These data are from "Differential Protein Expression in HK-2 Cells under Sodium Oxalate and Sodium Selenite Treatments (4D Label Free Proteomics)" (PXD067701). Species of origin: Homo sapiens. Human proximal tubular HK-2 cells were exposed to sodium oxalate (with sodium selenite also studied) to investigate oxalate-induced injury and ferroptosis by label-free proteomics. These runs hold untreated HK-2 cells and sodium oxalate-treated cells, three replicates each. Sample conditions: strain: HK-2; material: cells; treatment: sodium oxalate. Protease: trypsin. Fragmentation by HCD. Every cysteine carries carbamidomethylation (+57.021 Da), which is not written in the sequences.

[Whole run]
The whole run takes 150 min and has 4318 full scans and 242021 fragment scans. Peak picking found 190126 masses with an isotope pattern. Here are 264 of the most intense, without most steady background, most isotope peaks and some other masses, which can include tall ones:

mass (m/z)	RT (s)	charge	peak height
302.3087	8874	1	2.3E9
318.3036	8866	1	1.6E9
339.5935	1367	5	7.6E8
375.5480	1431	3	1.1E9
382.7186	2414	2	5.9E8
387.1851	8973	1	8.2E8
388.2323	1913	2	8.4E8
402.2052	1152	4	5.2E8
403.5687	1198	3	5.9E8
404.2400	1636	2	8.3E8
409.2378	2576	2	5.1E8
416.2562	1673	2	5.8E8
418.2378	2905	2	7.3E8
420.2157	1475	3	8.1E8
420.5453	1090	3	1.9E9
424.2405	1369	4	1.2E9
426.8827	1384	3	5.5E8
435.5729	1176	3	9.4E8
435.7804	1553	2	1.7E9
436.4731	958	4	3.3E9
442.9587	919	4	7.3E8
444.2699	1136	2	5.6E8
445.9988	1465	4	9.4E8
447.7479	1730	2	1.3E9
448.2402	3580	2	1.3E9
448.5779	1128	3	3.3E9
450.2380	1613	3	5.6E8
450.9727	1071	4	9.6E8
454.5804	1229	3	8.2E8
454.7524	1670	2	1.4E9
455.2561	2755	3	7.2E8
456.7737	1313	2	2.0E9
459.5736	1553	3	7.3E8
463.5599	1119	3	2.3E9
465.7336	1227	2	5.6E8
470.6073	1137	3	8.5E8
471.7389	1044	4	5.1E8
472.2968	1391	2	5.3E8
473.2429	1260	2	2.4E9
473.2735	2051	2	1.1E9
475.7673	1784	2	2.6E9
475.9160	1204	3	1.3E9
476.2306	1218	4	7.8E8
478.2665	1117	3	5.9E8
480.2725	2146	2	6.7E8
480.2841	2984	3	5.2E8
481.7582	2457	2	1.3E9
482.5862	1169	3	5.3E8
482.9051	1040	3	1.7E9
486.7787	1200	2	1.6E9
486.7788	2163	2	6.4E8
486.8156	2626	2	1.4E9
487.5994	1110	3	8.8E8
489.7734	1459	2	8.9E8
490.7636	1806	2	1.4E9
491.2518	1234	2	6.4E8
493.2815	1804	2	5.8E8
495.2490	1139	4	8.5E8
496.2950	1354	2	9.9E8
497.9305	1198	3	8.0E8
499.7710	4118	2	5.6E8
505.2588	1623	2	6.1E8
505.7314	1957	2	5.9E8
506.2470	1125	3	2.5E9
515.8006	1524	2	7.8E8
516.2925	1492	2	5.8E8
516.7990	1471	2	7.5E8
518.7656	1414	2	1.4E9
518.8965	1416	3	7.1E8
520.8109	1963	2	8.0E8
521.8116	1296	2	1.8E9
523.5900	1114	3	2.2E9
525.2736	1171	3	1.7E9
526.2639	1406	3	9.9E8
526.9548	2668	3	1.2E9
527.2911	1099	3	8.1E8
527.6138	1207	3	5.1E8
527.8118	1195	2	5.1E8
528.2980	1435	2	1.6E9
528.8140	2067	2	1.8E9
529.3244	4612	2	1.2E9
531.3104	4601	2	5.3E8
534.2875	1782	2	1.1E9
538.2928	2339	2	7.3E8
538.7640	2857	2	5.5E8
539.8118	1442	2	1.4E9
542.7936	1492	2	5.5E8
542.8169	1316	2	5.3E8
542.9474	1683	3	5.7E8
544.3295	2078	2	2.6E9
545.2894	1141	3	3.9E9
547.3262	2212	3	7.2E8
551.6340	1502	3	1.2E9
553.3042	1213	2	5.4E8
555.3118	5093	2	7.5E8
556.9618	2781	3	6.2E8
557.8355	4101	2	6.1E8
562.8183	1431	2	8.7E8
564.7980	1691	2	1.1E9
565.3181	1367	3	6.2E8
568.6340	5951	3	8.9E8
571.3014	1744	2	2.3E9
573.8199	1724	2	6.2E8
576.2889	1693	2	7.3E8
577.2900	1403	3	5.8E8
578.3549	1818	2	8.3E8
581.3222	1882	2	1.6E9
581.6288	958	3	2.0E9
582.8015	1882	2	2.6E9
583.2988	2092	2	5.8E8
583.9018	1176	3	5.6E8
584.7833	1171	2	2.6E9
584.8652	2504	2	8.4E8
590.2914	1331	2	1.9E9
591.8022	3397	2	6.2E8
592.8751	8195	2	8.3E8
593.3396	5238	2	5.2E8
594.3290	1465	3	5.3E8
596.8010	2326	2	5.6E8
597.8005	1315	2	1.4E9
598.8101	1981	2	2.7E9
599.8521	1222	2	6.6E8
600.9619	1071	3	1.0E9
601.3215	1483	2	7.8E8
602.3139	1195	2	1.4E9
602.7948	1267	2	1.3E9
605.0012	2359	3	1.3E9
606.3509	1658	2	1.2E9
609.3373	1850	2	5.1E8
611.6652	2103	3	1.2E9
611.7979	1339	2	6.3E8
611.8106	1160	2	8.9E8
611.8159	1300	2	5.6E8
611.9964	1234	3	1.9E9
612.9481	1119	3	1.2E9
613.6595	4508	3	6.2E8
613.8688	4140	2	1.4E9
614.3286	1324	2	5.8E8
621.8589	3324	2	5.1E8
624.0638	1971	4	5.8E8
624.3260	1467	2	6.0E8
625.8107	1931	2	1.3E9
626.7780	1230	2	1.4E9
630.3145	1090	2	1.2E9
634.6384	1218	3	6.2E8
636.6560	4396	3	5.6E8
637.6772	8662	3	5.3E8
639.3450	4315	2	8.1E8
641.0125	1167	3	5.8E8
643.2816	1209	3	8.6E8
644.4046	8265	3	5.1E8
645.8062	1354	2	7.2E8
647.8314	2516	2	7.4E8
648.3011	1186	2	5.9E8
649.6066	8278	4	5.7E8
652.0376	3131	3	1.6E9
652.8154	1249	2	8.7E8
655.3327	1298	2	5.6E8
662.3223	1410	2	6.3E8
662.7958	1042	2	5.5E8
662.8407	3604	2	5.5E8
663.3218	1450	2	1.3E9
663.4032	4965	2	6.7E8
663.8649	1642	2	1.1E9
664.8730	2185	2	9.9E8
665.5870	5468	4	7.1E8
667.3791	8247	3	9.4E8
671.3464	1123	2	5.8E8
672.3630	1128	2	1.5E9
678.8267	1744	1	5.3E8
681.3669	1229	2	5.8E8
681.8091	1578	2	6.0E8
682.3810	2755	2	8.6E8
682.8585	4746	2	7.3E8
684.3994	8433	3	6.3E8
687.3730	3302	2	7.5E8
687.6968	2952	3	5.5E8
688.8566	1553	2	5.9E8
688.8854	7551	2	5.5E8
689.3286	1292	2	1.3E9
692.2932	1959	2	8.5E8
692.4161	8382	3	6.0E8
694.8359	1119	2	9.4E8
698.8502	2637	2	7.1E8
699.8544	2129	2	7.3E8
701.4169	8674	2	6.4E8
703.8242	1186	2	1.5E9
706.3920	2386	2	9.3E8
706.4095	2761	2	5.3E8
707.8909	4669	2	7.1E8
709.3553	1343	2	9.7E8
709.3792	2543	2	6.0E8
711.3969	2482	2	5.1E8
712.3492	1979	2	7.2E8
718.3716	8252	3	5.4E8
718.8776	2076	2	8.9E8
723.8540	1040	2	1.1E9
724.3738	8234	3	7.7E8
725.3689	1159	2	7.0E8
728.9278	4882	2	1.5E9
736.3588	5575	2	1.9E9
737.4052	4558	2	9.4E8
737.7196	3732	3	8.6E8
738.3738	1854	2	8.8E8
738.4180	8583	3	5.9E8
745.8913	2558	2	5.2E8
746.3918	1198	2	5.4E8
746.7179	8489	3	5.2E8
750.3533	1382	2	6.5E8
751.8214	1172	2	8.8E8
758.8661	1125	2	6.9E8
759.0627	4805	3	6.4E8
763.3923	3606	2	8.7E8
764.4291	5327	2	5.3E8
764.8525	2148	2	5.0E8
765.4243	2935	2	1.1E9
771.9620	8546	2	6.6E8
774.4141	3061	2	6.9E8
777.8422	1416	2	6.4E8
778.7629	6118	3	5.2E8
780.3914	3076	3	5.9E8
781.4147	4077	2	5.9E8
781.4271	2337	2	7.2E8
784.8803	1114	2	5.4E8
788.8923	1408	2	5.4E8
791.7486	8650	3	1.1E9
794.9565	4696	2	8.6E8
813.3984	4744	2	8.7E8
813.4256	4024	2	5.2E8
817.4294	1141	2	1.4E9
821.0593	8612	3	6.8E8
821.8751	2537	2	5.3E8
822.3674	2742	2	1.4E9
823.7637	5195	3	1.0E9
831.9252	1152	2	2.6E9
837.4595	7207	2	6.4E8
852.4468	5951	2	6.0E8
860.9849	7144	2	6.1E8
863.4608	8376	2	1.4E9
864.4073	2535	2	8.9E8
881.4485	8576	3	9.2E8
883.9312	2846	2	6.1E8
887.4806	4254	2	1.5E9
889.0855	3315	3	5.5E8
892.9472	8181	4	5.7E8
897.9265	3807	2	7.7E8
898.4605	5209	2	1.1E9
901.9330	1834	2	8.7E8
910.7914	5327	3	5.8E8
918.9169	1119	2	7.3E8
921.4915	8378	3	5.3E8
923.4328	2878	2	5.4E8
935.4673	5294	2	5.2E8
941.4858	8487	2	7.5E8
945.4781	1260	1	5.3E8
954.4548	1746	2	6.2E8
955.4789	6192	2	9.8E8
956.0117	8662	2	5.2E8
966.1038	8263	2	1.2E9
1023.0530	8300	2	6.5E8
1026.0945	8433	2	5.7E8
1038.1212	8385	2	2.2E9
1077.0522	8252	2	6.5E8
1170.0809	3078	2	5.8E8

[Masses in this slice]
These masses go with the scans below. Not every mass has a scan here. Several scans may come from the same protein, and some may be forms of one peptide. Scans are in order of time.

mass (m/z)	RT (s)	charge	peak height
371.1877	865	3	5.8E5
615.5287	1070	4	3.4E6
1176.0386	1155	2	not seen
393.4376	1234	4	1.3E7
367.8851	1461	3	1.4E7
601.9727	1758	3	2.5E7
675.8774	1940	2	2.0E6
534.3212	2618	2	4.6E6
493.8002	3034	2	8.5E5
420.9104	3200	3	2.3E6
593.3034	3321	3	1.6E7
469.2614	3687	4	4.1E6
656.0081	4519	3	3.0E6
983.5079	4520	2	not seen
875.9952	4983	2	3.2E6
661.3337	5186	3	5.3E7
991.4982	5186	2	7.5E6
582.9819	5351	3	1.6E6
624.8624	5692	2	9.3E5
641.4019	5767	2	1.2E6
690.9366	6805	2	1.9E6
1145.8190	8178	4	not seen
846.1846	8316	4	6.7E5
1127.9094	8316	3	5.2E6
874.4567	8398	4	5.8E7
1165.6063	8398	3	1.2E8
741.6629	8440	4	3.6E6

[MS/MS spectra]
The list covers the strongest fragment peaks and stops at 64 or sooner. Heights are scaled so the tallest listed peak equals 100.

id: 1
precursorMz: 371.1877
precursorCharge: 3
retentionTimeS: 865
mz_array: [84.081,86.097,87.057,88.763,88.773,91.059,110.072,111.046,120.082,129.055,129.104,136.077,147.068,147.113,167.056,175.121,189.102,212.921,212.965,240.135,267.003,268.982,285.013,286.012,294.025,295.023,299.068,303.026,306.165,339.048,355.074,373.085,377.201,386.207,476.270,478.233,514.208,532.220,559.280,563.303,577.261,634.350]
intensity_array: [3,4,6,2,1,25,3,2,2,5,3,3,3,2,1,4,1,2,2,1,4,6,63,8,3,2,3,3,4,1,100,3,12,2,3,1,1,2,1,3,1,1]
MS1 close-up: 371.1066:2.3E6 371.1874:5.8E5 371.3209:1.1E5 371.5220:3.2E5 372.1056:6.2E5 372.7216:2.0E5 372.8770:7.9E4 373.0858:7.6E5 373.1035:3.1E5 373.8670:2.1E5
Peaks accounted for:
y1+ +R 175.121
y2+ +M 306.165
y3+ +A 377.201
y3++ 189.102
y4+ +V 476.270
y5+ +S 563.303
y7++ +HA 386.207
b5-NH3+ 532.220
a1+ 87.057
imm H 110.072
Suggested sequence: NPEHASVAMR (90%)
Protein: RNA-binding protein 3 (RBM3, P98179)

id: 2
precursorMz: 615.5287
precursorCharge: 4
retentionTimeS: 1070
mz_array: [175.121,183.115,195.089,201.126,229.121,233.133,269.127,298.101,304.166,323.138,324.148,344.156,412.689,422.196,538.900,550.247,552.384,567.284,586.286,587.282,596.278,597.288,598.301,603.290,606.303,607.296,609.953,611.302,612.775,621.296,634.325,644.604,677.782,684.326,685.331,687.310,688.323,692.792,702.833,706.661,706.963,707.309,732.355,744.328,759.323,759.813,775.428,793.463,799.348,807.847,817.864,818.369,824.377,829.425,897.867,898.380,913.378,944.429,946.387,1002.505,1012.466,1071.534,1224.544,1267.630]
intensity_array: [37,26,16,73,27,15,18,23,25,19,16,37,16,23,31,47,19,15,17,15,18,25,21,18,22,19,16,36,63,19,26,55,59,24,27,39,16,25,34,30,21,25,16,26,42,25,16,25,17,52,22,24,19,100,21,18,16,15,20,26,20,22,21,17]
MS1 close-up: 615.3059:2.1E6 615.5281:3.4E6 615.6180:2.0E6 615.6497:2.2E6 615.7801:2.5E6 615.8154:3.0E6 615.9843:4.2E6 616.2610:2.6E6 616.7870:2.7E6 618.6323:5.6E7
Peaks accounted for:
y1+ +R 175.121
y4+ +QSC 550.247
y5+ +H 687.310
y5++ 344.156
y6+ +H 824.377
y6++ 412.689
y10+ 1224.544
y10++ 612.775
y11++ +C 692.792
y13++ +HL 817.864
y14++ +C 897.867
y15+++ +H 644.604
y17+++ +LW 744.328
b2+ +EV 229.121
b13++ 818.369
b7-H2O+ 944.429
a2+ 201.126
Suggested sequence: EVLWHCHLCPSSEHHQSCR (99%)
Protein: Isoform Delta of Poliovirus receptor (PVR, P15151-4)

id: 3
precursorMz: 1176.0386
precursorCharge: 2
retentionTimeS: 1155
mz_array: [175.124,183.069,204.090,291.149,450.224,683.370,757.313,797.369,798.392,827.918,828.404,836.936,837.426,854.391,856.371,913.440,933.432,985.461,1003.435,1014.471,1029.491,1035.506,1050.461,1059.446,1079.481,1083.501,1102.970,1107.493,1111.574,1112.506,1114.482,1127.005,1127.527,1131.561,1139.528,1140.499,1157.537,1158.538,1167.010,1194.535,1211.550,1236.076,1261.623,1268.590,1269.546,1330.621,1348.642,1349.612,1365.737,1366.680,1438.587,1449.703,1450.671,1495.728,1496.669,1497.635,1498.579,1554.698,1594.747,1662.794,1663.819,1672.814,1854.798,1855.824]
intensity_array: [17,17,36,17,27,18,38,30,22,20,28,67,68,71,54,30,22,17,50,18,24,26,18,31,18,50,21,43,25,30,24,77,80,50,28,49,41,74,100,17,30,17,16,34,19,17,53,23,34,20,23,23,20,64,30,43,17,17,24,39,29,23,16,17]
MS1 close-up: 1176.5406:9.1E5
Peaks accounted for:
y4+ 450.224
y7+ +PSY 797.369
y8+ +G 854.391
y10+ +TQ 1083.501
y11+ +Q 1211.550
y14+ +VFH 1594.747
y19++ 1014.471
y21++ +GE 1107.493
b9+ 856.371
b10+ +F 1003.435
b11+ +H 1140.499
b14+ +QTQ 1497.635
b15+ +G 1554.698
b20++ 1059.446
b21++ +S 1102.970
y11-NH3+ 1194.535
y12-H2O+ 1330.621
y17-H2O++ 933.432
b20-H2O++ 1050.461
p-H2O++ 1167.010
Suggested sequence: HGESGSMAVFHQTQGPSYSESK (99%)
Protein: Isoform Delta of Poliovirus receptor (PVR, P15151-4) (or a close relative)

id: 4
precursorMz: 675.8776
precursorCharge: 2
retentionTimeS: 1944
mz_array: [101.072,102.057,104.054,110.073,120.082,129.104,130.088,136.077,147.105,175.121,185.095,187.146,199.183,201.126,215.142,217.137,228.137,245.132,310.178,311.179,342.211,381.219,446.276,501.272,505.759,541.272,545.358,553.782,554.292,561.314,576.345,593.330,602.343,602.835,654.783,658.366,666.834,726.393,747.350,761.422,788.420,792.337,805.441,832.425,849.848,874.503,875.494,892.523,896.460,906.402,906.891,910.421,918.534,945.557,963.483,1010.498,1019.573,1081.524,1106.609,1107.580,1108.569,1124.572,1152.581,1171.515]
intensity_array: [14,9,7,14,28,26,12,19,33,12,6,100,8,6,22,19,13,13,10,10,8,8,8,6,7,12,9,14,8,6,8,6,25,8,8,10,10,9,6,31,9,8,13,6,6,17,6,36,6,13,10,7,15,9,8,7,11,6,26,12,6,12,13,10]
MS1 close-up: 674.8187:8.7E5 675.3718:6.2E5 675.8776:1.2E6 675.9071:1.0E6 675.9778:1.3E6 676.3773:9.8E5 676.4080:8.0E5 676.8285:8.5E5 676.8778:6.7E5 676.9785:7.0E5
Peaks accounted for:
y6+ 576.345
y8+ +QT 805.441
y9+ +L 918.534
y10+ +T 1019.573
y11+ +S 1106.609
y12++ +P 602.343
b2+ +FP 245.132
b8+ 832.425
y1-H2O+ 129.104
y1-NH3+ 130.088
y8-NH3+ 788.420
y12-H2O++ 593.330
a2+ 217.137
imm Q 101.072
imm F 120.082
Suggested sequence: FPSTLQTGTGTLK (99%)
Protein: Puromycin-sensitive aminopeptidase (NPEPPS, P55786) (or a close relative)

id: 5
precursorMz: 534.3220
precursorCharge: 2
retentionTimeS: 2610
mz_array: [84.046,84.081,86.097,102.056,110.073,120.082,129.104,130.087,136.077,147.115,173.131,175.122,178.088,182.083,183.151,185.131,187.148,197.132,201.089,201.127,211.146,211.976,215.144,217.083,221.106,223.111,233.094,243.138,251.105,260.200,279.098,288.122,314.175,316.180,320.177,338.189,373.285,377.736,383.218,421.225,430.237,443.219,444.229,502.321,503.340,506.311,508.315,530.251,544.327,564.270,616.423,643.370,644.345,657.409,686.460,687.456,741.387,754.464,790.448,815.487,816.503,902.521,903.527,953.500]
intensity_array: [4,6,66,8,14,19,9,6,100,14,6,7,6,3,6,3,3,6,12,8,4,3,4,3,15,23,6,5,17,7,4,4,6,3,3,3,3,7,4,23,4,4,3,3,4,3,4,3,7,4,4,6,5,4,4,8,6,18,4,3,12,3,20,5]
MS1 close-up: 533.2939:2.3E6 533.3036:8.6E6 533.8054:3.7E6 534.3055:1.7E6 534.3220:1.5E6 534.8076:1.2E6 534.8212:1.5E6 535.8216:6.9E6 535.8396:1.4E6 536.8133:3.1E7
Peaks accounted for:
y1+ +R 175.122
y5+ 544.327
y6+ +L 657.409
y7+ +P 754.464
y7++ 377.736
b2+ +EA 201.089
b3+ +I 314.175
a1+ 102.056
imm E-H2O 84.046
imm L/I 86.097
Suggested sequence: EAIPLALQGR (60%); LAEPEKPRK (10%)
Different peptides fit this precursor.
Protein: Probable ATP-dependent RNA helicase DDX47 (DDX47, Q9H0S4), if the peptide is right

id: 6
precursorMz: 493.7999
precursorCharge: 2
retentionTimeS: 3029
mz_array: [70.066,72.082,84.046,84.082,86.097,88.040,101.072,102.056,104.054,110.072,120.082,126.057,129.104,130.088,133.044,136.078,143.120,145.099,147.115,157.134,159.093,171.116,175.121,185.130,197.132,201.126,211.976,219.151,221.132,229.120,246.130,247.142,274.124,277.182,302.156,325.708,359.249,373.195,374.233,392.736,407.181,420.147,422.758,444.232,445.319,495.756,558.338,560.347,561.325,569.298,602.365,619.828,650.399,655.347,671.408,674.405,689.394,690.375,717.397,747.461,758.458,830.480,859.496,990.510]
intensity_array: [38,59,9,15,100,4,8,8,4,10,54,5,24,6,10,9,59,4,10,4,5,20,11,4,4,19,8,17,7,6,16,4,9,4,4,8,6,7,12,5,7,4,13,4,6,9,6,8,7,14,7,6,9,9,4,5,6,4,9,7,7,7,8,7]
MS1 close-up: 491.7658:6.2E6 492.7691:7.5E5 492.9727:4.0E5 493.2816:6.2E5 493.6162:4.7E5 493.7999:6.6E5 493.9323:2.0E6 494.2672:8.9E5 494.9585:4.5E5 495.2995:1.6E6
Peaks accounted for:
y1+ +R 175.121
y4+ +SWL 561.325
y5+ +L 674.405
imm P 70.066
imm K-NH3 84.082
imm L/I 86.097
imm W 159.093
Suggested sequence: KPSLSWLR (30%)
Protein: Rho GTPase-activating protein 1 (ARHGAP1, Q07960), if the peptide is right

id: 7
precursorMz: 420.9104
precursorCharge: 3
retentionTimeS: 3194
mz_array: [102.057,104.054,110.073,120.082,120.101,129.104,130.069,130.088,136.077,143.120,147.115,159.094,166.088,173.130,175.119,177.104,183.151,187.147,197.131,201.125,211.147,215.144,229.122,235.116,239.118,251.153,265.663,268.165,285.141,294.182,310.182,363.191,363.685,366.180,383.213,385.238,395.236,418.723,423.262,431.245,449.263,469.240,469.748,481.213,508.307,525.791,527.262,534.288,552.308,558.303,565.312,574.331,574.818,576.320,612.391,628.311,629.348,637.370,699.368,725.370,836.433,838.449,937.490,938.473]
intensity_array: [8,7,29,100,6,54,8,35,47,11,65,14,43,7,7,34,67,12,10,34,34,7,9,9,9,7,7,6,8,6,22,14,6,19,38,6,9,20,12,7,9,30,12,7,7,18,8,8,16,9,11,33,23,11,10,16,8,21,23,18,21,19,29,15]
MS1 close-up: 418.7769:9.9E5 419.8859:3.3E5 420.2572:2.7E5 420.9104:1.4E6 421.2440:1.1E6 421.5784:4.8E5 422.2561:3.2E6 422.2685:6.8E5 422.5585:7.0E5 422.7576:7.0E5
Peaks accounted for:
y1+ +K 147.115
y2+ +Y 310.182
y3+ +L 423.262
y4+ +E 552.308
y5+ +F 699.368
y6+ +H 836.433
y6++ 418.723
y7+ +T 937.490
y7++ 469.240
y8++ +L 525.791
y9+++ +P 383.213
b2+ +LP 211.147
b7+ 838.449
y1-H2O+ 129.104
y1-NH3+ 130.088
y4-H2O+ 534.288
y9-H2O++ 565.312
a2+ 183.151
internal-TH 239.118
internal-HFEL 527.262
internal-PLTHFE 725.370
imm E 102.057
imm H 110.073
imm F 120.082
imm Y 136.077
Suggested sequence: LPLTHFELYK (99%)
Protein: 26S proteasome regulatory subunit 6B (PSMC4, P43686)

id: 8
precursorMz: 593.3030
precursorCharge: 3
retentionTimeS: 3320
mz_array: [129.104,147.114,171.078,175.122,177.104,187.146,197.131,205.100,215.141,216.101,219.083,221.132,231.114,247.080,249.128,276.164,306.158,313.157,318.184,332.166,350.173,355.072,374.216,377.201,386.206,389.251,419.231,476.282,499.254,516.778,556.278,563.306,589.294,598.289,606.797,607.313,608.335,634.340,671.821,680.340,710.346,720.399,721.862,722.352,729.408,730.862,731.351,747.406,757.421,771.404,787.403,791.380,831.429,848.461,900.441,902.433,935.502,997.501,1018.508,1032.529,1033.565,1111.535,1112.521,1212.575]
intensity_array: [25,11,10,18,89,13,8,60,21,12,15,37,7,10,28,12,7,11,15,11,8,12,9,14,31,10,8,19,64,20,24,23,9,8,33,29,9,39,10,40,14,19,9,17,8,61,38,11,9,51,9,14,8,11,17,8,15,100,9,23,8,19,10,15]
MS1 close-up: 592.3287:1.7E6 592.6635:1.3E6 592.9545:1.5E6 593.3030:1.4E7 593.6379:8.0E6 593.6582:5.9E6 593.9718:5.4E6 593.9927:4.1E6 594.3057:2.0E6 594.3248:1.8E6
Against scan 1, this peptide measures about 666.35 Da heavier. The peaks in common include that scan's y1+, y2+, y3+, y5+ and y7++.
Peaks accounted for:
y1+ +R 175.122
y2+ +M 306.158
y3+ +A 377.201
y5+ +SV 563.306
y6+ +A 634.340
y7+ +H 771.404
y7++ 386.206
y8+ +E 900.441
y9+ +P 997.501
y9++ 499.254
y10+ +N 1111.535
y10++ 556.278
y11+ +T 1212.575
y11++ 606.797
y12++ +F 680.340
y13++ +T 730.862
y14++ +I 787.403
b2+ +GF 205.100
b3+ +I 318.184
b4+ +T 419.231
y11-NH3++ 598.289
y12-NH3++ 671.821
y13-H2O++ 721.862
y13-NH3++ 722.352
a2+ 177.104
internal-IT-CO 187.146
internal-IT-H2O 197.131
internal-IT 215.141
internal-TN 216.101
internal-TF-CO 221.132
internal-TF-H2O 231.114
internal-TF 249.128
internal-TNP 313.157
internal-TFT-H2O 332.166
internal-TFT 350.173
Suggested sequence: GFITFTNPEHASVAMR (99%)
Protein: RNA-binding protein 3 (RBM3, P98179)

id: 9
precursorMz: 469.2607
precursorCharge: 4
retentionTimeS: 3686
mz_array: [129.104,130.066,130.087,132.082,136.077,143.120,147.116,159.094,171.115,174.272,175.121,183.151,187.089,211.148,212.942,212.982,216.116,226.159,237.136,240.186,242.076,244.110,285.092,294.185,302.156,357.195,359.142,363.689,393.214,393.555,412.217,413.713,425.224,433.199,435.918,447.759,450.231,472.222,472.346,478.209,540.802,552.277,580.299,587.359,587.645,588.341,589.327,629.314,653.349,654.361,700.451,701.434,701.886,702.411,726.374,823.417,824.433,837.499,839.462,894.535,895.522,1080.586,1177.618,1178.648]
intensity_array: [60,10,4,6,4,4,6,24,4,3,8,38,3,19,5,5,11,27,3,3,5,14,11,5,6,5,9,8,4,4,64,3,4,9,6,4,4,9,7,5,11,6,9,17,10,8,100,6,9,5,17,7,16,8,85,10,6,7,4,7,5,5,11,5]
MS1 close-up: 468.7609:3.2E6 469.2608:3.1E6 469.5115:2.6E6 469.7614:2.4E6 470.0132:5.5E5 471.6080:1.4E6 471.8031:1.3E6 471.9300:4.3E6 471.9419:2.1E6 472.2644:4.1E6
Peaks accounted for:
y1+ +R 175.121
y5+ 587.359
y5++ 294.185
y6+ +L 700.451
y7+ +H 837.499
y8+ +G 894.535
y8++ 447.759
y10+ +GE 1080.586
y10++ 540.802
y11+ +P 1177.618
y11++ 589.327
y11+++ 393.214
y12+++ +K 435.918
y13++ +P 701.886
y16+++ +GWD 587.645
b2+ +LG 171.115
b3+ +W 357.195
b4+ +D 472.222
a2+ 143.120
internal-PGEGH 478.209
imm W 159.094
Suggested sequence: LGWDPKPGEGHLDALLR (99%)
Protein: Puromycin-sensitive aminopeptidase (NPEPPS, P55786)

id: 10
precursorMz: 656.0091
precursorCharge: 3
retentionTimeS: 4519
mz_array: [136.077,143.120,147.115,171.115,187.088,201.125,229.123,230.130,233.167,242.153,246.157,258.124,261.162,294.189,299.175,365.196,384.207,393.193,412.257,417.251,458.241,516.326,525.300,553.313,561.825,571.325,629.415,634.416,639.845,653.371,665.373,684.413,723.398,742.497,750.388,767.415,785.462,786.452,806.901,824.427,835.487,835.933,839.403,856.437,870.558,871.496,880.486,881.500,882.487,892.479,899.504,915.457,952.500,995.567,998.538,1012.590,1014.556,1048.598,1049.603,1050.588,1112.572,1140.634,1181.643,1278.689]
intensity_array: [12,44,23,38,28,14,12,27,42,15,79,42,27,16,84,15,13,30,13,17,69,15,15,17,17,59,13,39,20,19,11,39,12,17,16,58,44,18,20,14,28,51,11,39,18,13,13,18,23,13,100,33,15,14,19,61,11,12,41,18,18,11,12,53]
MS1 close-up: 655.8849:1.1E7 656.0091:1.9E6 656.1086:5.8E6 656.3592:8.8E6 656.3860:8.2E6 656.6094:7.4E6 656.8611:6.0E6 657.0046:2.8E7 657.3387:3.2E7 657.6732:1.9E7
Peaks accounted for:
y1+ +K 147.115
y3++ +FY 229.123
y7+ 915.457
b7+ 839.403
imm Y 136.077
Suggested sequence: SKHEEIDLVSLEEFYK (90%)
Protein: THO complex subunit 5 (THOC5, Q13769)

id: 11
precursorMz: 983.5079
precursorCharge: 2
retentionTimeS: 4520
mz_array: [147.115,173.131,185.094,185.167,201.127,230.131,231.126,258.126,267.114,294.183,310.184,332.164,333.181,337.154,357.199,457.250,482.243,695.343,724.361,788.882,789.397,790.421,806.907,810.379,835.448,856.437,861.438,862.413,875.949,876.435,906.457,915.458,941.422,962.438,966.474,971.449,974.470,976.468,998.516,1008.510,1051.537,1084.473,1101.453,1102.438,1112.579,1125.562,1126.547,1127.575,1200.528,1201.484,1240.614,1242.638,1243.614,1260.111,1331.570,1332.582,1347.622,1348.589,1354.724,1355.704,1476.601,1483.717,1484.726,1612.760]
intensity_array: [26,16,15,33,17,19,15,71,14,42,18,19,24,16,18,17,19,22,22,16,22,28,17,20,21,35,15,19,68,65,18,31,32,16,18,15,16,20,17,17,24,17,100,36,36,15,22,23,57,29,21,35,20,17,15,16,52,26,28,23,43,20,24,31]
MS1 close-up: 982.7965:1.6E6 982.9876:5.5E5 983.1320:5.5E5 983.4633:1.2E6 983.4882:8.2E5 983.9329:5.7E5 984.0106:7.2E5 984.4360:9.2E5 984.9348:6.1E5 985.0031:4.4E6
Peaks accounted for:
y1+ +K 147.115
y2+ +Y 310.184
y3+ +F 457.250
y7+ 915.458
y10+ +DLV 1242.638
y11+ +I 1355.704
y14++ +HEE 875.949
b4+ 482.243
b6+ +EI 724.361
b9+ +DLV 1051.537
Suggested sequence: SKHEEIDLVSLEEFYK (90%)
Protein: THO complex subunit 5 (THOC5, Q13769)

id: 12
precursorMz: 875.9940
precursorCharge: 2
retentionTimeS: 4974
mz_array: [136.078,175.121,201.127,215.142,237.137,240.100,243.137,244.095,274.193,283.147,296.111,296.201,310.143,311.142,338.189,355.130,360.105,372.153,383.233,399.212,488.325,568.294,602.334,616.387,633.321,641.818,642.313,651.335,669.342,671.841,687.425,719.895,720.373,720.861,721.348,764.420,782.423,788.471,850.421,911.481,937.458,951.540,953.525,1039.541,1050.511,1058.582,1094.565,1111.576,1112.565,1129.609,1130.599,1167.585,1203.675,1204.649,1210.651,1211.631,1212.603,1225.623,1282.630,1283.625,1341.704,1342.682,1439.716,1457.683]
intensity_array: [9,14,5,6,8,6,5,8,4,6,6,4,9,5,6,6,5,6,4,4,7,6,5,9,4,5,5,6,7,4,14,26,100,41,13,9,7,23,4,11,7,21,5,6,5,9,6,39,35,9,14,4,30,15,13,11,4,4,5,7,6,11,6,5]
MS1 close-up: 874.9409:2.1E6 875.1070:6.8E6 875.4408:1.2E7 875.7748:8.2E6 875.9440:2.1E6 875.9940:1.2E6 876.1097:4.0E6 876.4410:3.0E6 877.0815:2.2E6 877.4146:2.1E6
Peaks accounted for:
y12+ 1203.675
y12++ 602.334
b2+ +VT 201.127
b3-H2O+ 296.201
b4-H2O+ 383.233
Suggested sequence: VTLSFPSTLQTGTGTLK (60%)
Protein: Puromycin-sensitive aminopeptidase (NPEPPS, P55786) (or a close relative), if the peptide is right
Another precursor seems to contribute: VHTVMTLEQQDMVCYTAQTLVR, charge 3, m/z 875.11; its peaks: b2+ 237.137, b5+ 568.294, b6+ 669.342, b7+ 782.423, b10+ 1167.585

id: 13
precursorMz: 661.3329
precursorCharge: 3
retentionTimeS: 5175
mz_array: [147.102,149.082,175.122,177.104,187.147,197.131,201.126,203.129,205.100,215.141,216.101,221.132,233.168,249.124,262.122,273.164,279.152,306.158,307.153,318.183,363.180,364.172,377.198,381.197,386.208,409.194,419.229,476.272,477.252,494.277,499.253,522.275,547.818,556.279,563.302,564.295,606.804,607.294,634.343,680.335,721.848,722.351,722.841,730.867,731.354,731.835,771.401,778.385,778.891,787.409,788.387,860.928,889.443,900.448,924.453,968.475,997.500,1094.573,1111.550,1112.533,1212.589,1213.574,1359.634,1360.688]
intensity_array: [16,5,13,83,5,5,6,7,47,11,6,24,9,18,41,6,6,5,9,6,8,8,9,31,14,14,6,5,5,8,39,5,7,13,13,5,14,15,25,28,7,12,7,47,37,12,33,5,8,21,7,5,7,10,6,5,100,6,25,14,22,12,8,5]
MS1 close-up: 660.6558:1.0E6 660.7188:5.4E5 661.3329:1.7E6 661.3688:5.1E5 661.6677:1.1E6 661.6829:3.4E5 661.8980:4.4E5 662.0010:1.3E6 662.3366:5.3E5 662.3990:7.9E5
Relative to scan 8, the neutral mass is about 204.09 Da heavier. The peaks in common include scan 8's y9++, y10+, y10++, y11+, y11++, y12++, y13++ and y14++. Moved by the same mass: scan 8's b3+ to 522.275 (b5+ here).
Peaks accounted for:
y1+ +R 175.122
y2+ +M 306.158
y3+ +A 377.198
y4+ +V 476.272
y5+ +S 563.302
y6+ +A 634.343
y7+ +H 771.401
y7++ 386.208
y8+ +E 900.448
y9+ +P 997.500
y9++ 499.253
y10+ +N 1111.550
y10++ 556.279
y11+ +T 1212.589
y11++ 606.804
y12+ +F 1359.634
y12++ 680.335
y13++ +T 730.867
y14++ +I 787.409
y15++ +F 860.928
y16++ +G 889.443
b2+ +GF 205.100
b3+ +G 262.122
b4+ +F 409.194
b5+ +I 522.275
y13-H2O++ 721.848
y13-NH3++ 722.351
y14-H2O++ 778.385
y14-NH3++ 778.891
b9-NH3+ 968.475
a2+ 177.104
a4+ 381.197
internal-IT-CO 187.147
internal-IT-H2O 197.131
internal-IT 215.141
internal-TN 216.101
internal-TF-CO 221.132
internal-TF 249.124
internal-GFI 318.183
Suggested sequence: GFGFITFTNPEHASVAMR (99%)
Protein: RNA-binding protein 3 (RBM3, P98179)

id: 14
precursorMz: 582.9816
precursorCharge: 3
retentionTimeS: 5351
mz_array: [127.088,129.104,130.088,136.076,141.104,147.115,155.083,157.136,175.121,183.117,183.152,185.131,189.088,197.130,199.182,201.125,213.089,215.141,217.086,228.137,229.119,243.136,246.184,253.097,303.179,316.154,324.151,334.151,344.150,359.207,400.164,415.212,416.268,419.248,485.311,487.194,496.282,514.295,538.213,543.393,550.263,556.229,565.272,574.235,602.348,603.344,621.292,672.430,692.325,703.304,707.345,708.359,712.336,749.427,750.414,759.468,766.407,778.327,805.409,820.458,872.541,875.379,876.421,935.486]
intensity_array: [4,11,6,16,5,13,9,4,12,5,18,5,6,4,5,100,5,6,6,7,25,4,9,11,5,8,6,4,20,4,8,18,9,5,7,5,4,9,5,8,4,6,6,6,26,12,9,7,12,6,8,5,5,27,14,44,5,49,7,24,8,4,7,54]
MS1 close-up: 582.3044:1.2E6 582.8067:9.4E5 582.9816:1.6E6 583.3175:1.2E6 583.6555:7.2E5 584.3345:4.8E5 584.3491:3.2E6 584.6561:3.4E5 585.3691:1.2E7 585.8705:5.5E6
Peaks accounted for:
y1+ +K 147.115
y2+ +V 246.184
y5+ +VVV 543.393
y6+ +E 672.430
y7+ +S 759.468
y8+ +I 872.541
y9++ +P 485.311
b2+ +DH 253.097
b3+ +F 400.164
b4+ +S 487.194
b5+ +S 574.235
b7+ +FG 778.327
b8+ +P 875.379
y1-H2O+ 129.104
y1-NH3+ 130.088
b5-H2O+ 556.229
b6-H2O+ 703.304
internal-SEV 316.154
Suggested sequence: DHFSSFGPISEVVVVK (99%)
Protein: RNA-binding protein 3 (RBM3, P98179)

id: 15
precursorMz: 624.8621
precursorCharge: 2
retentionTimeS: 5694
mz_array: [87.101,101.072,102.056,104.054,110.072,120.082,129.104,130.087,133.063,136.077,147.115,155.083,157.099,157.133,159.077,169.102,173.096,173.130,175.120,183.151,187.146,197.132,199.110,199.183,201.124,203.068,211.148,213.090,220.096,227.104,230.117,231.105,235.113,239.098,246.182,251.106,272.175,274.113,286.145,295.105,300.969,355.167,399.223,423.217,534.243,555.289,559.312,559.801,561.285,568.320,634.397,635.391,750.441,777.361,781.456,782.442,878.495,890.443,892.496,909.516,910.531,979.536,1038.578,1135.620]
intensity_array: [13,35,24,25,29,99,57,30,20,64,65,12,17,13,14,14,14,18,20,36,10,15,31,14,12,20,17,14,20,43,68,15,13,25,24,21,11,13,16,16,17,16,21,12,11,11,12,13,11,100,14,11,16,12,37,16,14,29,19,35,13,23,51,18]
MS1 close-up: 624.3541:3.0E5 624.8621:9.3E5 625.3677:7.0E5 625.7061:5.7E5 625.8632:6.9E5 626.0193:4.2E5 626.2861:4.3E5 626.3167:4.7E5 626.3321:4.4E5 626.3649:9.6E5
Peaks accounted for:
y1+ +K 147.115
y2+ +V 246.182
y5+ +FQL 634.397
y6+ +F 781.456
y7+ +Q 909.516
y8+ +E 1038.578
y9+ +P 1135.620
y9++ 568.320
b2+ +LP 211.148
b7+ 890.443
y1-H2O+ 129.104
y1-NH3+ 130.087
y7-NH3+ 892.496
y9-H2O++ 559.312
y9-NH3++ 559.801
a2+ 183.151
internal-PEQFFQ 777.361
imm Q 101.072
imm E 102.056
imm F 120.082
Suggested sequence: LPEQFFQLVK (99%)
Protein: Leucine-rich repeat-containing protein 1 (LRRC1, Q9BTT6)

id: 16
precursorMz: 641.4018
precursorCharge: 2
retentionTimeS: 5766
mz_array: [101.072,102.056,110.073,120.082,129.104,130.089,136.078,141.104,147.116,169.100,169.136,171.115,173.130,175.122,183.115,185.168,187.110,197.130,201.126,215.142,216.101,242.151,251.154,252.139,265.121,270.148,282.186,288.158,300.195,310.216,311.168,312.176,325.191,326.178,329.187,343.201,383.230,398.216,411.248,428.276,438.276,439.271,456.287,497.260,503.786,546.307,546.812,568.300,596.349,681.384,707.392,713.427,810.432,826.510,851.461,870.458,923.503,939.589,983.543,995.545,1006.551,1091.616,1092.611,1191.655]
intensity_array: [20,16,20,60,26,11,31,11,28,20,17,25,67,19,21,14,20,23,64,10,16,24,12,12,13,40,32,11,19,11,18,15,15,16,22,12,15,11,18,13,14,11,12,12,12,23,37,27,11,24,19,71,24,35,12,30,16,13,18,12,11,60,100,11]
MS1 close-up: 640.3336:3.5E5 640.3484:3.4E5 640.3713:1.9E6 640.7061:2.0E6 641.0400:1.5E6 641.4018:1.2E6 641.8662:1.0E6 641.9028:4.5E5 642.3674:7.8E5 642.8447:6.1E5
Peaks accounted for:
y1+ +K 147.116
y6+ 713.427
y7+ +L 826.510
y8+ +L 939.589
b2+ +LG 171.115
b3+ +A 242.151
b4+ +T 343.201
b5+ +L 456.287
y1-H2O+ 129.104
y1-NH3+ 130.089
b4-H2O+ 325.191
b5-H2O+ 438.276
imm Q 101.072
Suggested sequence: LGATLLPDLIQK (99%)
Protein: Puromycin-sensitive aminopeptidase (NPEPPS, P55786)

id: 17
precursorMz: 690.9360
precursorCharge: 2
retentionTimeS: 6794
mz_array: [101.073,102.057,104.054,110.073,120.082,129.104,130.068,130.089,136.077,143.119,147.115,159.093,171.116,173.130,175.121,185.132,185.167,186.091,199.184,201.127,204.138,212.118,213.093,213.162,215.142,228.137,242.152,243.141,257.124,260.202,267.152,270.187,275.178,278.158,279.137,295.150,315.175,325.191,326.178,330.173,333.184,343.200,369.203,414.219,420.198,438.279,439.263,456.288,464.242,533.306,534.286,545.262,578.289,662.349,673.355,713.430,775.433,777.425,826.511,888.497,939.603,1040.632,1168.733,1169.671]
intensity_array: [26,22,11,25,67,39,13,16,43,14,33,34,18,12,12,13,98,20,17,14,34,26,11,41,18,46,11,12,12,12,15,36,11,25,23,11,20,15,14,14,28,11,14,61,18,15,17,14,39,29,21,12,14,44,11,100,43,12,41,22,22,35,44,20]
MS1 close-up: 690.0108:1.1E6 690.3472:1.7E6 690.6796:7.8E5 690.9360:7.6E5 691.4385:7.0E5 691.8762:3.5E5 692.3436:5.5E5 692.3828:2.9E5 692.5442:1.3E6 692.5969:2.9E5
Compared with scan 16, this peptide measures about 99.07 Da heavier. The peaks in common include that scan's y1+, y6+, y7+ and y8+. Shifted by that mass: that scan's b2+ to 270.187 (b3+ here).
Peaks accounted for:
y1+ +K 147.115
y2+ +Q 275.178
y6+ 713.430
y7+ +L 826.511
y8+ +L 939.603
y9+ +T 1040.632
b2+ +VL 213.162
b3+ +G 270.187
y1-H2O+ 129.104
y1-NH3+ 130.089
a2+ 185.167
internal-LGA 242.152
internal-LGAT 343.200
internal-LLPD 439.263
imm Q 101.073
Suggested sequence: VLGATLLPDLIQK (99%)
Protein: Puromycin-sensitive aminopeptidase (NPEPPS, P55786)

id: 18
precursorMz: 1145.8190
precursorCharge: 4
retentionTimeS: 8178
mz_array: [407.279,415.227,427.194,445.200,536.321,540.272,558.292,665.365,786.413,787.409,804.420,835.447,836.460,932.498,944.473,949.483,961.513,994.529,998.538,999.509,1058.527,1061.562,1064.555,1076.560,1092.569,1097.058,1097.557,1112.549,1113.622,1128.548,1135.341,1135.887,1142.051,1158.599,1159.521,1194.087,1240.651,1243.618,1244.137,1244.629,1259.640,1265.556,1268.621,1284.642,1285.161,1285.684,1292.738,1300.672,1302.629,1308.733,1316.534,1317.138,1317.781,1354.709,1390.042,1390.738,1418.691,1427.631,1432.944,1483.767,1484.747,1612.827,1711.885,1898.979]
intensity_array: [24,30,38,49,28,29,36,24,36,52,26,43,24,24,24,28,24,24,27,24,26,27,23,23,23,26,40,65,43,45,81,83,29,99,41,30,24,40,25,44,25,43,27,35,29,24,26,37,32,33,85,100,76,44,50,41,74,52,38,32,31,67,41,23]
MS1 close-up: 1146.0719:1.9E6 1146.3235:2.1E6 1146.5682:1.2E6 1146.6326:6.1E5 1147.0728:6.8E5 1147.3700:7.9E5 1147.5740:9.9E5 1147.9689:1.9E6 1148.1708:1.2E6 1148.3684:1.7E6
Peaks accounted for: nothing assigned
Suggested sequence: unidentified

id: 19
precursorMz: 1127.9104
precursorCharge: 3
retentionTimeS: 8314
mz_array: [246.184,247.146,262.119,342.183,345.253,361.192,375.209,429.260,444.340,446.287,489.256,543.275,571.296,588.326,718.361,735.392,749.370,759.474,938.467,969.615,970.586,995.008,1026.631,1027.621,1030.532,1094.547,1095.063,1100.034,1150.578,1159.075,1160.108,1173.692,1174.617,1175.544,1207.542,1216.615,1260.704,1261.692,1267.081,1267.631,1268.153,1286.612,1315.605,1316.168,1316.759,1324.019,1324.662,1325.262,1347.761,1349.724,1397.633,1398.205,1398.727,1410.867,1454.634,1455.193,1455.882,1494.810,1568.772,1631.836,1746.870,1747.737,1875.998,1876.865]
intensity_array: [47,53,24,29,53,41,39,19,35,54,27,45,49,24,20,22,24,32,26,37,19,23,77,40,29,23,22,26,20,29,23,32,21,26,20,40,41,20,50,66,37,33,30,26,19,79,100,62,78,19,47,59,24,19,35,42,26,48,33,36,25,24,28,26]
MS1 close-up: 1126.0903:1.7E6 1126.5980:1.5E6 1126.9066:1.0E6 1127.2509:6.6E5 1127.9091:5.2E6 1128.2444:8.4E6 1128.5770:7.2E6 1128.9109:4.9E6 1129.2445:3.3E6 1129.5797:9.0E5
Peaks accounted for:
y2+ +VK 246.184
y3+ +V 345.253
y7+ 759.474
y9+ +PI 969.615
y10+ +G 1026.631
y11+ +F 1173.692
y12+ +S 1260.704
y13+ +S 1347.761
y14+ +F 1494.810
y17+ +EDH 1875.998
y17++ 938.467
y18++ +L 995.008
y19++ +A 1030.532
y20++ +Q 1094.547
y21++ +E 1159.075
y22++ +D 1216.615
b2+ +FV 247.146
b4+ +GG 361.192
b6+ +LN 588.326
b7+ +F 735.392
b29++ 1568.772
y21-NH3++ 1150.578
b6-NH3+ 571.296
b7-NH3+ 718.361
internal-GGLN 342.183
internal-LNF 375.209
Suggested sequence: FVGGLNFNTDEQALEDHFSSFGPISEVVVVK (99%)
Protein: RNA-binding protein 3 (RBM3, P98179)

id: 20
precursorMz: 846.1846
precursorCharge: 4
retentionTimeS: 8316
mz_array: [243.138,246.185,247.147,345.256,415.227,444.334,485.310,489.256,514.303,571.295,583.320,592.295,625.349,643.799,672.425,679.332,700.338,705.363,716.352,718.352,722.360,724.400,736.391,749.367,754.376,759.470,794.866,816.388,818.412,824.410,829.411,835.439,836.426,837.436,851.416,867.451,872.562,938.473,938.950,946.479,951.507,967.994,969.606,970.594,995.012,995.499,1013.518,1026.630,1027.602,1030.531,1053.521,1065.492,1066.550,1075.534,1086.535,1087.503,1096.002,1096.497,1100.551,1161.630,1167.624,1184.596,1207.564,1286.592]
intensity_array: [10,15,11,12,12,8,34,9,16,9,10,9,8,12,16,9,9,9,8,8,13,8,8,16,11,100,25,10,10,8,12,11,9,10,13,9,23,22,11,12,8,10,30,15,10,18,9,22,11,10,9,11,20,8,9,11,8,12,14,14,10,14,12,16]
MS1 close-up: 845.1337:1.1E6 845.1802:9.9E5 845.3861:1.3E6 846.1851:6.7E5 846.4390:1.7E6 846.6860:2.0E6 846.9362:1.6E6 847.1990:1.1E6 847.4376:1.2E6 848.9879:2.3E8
The same neutral mass as scan 19, at another charge and at about the same time. Recurring here: that scan's y2+, y3+, y7+, y9+, y10+, y17++, y18++ and y19++.
Peaks accounted for:
y2+ +VK 246.185
y3+ +V 345.256
y6+ +EVV 672.425
y7+ +S 759.470
y8+ +I 872.562
y9+ +P 969.606
y9++ 485.310
y10+ +G 1026.630
y17++ 938.473
y18++ +L 995.012
y19++ +A 1030.531
b2+ +FV 247.147
b10+ 1065.492
b6-NH3+ 571.295
b7-NH3+ 718.352
b20-H2O++ 1096.002
b20-NH3++ 1096.497
Suggested sequence: FVGGLNFNTDEQALEDHFSSFGPISEVVVVK (90%)
Protein: RNA-binding protein 3 (RBM3, P98179)

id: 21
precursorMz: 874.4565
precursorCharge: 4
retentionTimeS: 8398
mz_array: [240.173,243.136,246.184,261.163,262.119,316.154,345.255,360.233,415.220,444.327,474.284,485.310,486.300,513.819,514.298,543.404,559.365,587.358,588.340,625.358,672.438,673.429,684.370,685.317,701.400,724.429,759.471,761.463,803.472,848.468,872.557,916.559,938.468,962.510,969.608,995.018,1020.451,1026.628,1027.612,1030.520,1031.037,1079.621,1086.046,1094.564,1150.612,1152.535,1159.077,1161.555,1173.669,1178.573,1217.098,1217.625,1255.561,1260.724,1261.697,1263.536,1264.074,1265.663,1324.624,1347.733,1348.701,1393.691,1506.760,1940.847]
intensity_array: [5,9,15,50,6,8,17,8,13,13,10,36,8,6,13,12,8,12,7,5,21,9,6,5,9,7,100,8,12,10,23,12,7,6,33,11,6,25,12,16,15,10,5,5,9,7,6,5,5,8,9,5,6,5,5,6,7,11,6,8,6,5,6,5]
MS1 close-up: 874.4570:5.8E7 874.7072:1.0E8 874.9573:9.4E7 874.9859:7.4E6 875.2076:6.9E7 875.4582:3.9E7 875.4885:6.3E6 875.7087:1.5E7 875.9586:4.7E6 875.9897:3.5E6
Against scan 19, this peptide measures about 113.09 Da heavier. The peaks in common include scan 19's y11+, y12+, y13+, y17++, y18++, y19++, y20++ and y21++. Shifted by that mass: that scan's b2+ to 360.233 (b3+ here), b6+ to 701.400 (b7+ here), b7+ to 848.468 (b8+ here).
Peaks accounted for:
y2+ +VK 246.184
y3+ +V 345.255
y6+ +EVV 672.438
y7+ +S 759.471
y8+ +I 872.557
y9+ +P 969.608
y9++ 485.310
y10+ +G 1026.628
y10++ 513.819
y11+ +F 1173.669
y12+ +S 1260.724
y13+ +S 1347.733
y17++ 938.468
y18++ +L 995.018
y19++ +A 1030.520
y20++ +Q 1094.564
y21++ +E 1159.077
b2+ +LF 261.163
b3+ +V 360.233
b6+ +GGL 587.358
b7+ +N 701.400
b8+ +F 848.468
b9+ +N 962.510
b11+ +TD 1178.573
b21++ 1161.555
y20-NH3++ 1086.046
b7-NH3+ 684.370
b21-H2O++ 1152.535
a6+ 559.365
internal-LE 243.136
internal-NF 262.119
internal-SEV 316.154
internal-SEVV 415.220
internal-PISEVV 625.358
Suggested sequence: LFVGGLNFNTDEQALEDHFSSFGPISEVVVVK (99%)
Protein: RNA-binding protein 3 (RBM3, P98179)

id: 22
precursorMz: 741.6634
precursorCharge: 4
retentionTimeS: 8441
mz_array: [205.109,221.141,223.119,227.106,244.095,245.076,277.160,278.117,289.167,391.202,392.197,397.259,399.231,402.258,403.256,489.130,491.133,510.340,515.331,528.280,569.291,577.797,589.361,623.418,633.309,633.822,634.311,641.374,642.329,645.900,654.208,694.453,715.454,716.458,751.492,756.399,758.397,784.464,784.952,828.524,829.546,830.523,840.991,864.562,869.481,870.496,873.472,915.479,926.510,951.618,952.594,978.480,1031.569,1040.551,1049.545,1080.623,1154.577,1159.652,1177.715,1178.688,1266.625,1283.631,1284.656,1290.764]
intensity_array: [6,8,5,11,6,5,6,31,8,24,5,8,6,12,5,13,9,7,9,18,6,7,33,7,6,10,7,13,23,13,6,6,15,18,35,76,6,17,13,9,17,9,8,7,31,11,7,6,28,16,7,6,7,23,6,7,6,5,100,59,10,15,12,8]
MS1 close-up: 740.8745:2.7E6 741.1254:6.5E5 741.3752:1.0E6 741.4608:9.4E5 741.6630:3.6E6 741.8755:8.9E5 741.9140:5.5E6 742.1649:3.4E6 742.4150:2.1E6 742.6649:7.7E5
Peaks accounted for:
y3+ +HLK 397.259
y4+ +L 510.340
y5+ +L 623.418
y6+ +A 694.453
y7+ +G 751.492
y8+ +I 864.562
y9+ +S 951.618
y10+ +E 1080.623
y11+ +P 1177.715
y11++ 589.361
y12+ +L 1290.764
y12++ 645.900
y14++ +YN 784.464
y15++ +I 840.991
b3+ +RLE 399.231
b4+ +E 528.280
b5+ +L 641.374
b6+ +D 756.399
b7+ +L 869.481
b8+ +G 926.510
b9+ +N 1040.551
b10+ +N 1154.577
b10++ 577.797
b11+ +E 1283.631
b11++ 642.329
b10-NH3++ 569.291
b11-NH3+ 1266.625
b11-H2O++ 633.309
internal-PE 227.106
internal-NE 244.095
internal-YN 278.117
internal-IYN 391.202
Suggested sequence: RLEELDLGNNEIYNLPESIGALLHLK (99%)
Protein: Leucine-rich repeat-containing protein 1 (LRRC1, Q9BTT6)

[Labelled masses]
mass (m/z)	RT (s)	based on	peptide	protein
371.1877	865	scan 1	NPEHASVAMR	RBM3
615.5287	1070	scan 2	EVLWHCHLCPSSEHHQSCR	PVR
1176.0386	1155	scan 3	HGESGSMAVFHQTQGPSYSESK	PVR (or a close relative)
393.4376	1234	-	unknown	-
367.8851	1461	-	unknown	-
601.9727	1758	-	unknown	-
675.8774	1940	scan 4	FPSTLQTGTGTLK	NPEPPS (or a close relative)
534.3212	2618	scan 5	EAIPLALQGR (uncertain)	DDX47, if the peptide is right
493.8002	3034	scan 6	KPSLSWLR (only a guess)	ARHGAP1, if the peptide is right
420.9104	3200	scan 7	LPLTHFELYK	PSMC4
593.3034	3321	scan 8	GFITFTNPEHASVAMR	RBM3
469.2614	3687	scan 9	LGWDPKPGEGHLDALLR	NPEPPS
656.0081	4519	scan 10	SKHEEIDLVSLEEFYK	THOC5
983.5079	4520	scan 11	SKHEEIDLVSLEEFYK	THOC5
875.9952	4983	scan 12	VTLSFPSTLQTGTGTLK (uncertain)	NPEPPS (or a close relative), if the peptide is right
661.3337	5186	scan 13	GFGFITFTNPEHASVAMR	RBM3
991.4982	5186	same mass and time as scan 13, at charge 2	GFGFITFTNPEHASVAMR	RBM3
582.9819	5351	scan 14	DHFSSFGPISEVVVVK	RBM3
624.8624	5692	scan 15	LPEQFFQLVK	LRRC1
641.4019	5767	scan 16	LGATLLPDLIQK	NPEPPS
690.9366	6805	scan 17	VLGATLLPDLIQK	NPEPPS
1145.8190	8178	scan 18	unknown	-
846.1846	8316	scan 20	FVGGLNFNTDEQALEDHFSSFGPISEVVVVK	RBM3
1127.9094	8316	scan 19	FVGGLNFNTDEQALEDHFSSFGPISEVVVVK	RBM3
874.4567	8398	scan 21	LFVGGLNFNTDEQALEDHFSSFGPISEVVVVK	RBM3
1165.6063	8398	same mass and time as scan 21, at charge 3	LFVGGLNFNTDEQALEDHFSSFGPISEVVVVK	RBM3
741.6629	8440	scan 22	RLEELDLGNNEIYNLPESIGALLHLK	LRRC1

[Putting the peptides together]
- Scans 1, 8, 13, 14, 19, 20 and 21: 6 peptides of RNA-binding protein 3 (RBM3, P98179). These scans cover residues 8-39 and 48-65 of its 157 residues.
- Scans 2 and 3: 2 peptides of Isoform Delta of Poliovirus receptor (PVR, P15151-4). These scans cover residues 69-90 and 373-391 of its 392 residues. 1 of the peptides could also come from a close relative.
- Scans 4, 9, 16 and 17: 4 peptides of Puromycin-sensitive aminopeptidase (NPEPPS, P55786). These scans cover residues 133-145, 690-706 and 782-794 of its 919 residues. 1 of the peptides could also come from a close relative. Scan 12 may belong here too.
- Scans 15 and 22: 2 peptides of Leucine-rich repeat-containing protein 1 (LRRC1, Q9BTT6). These scans cover residues 51-60 and 175-200 of its 524 residues.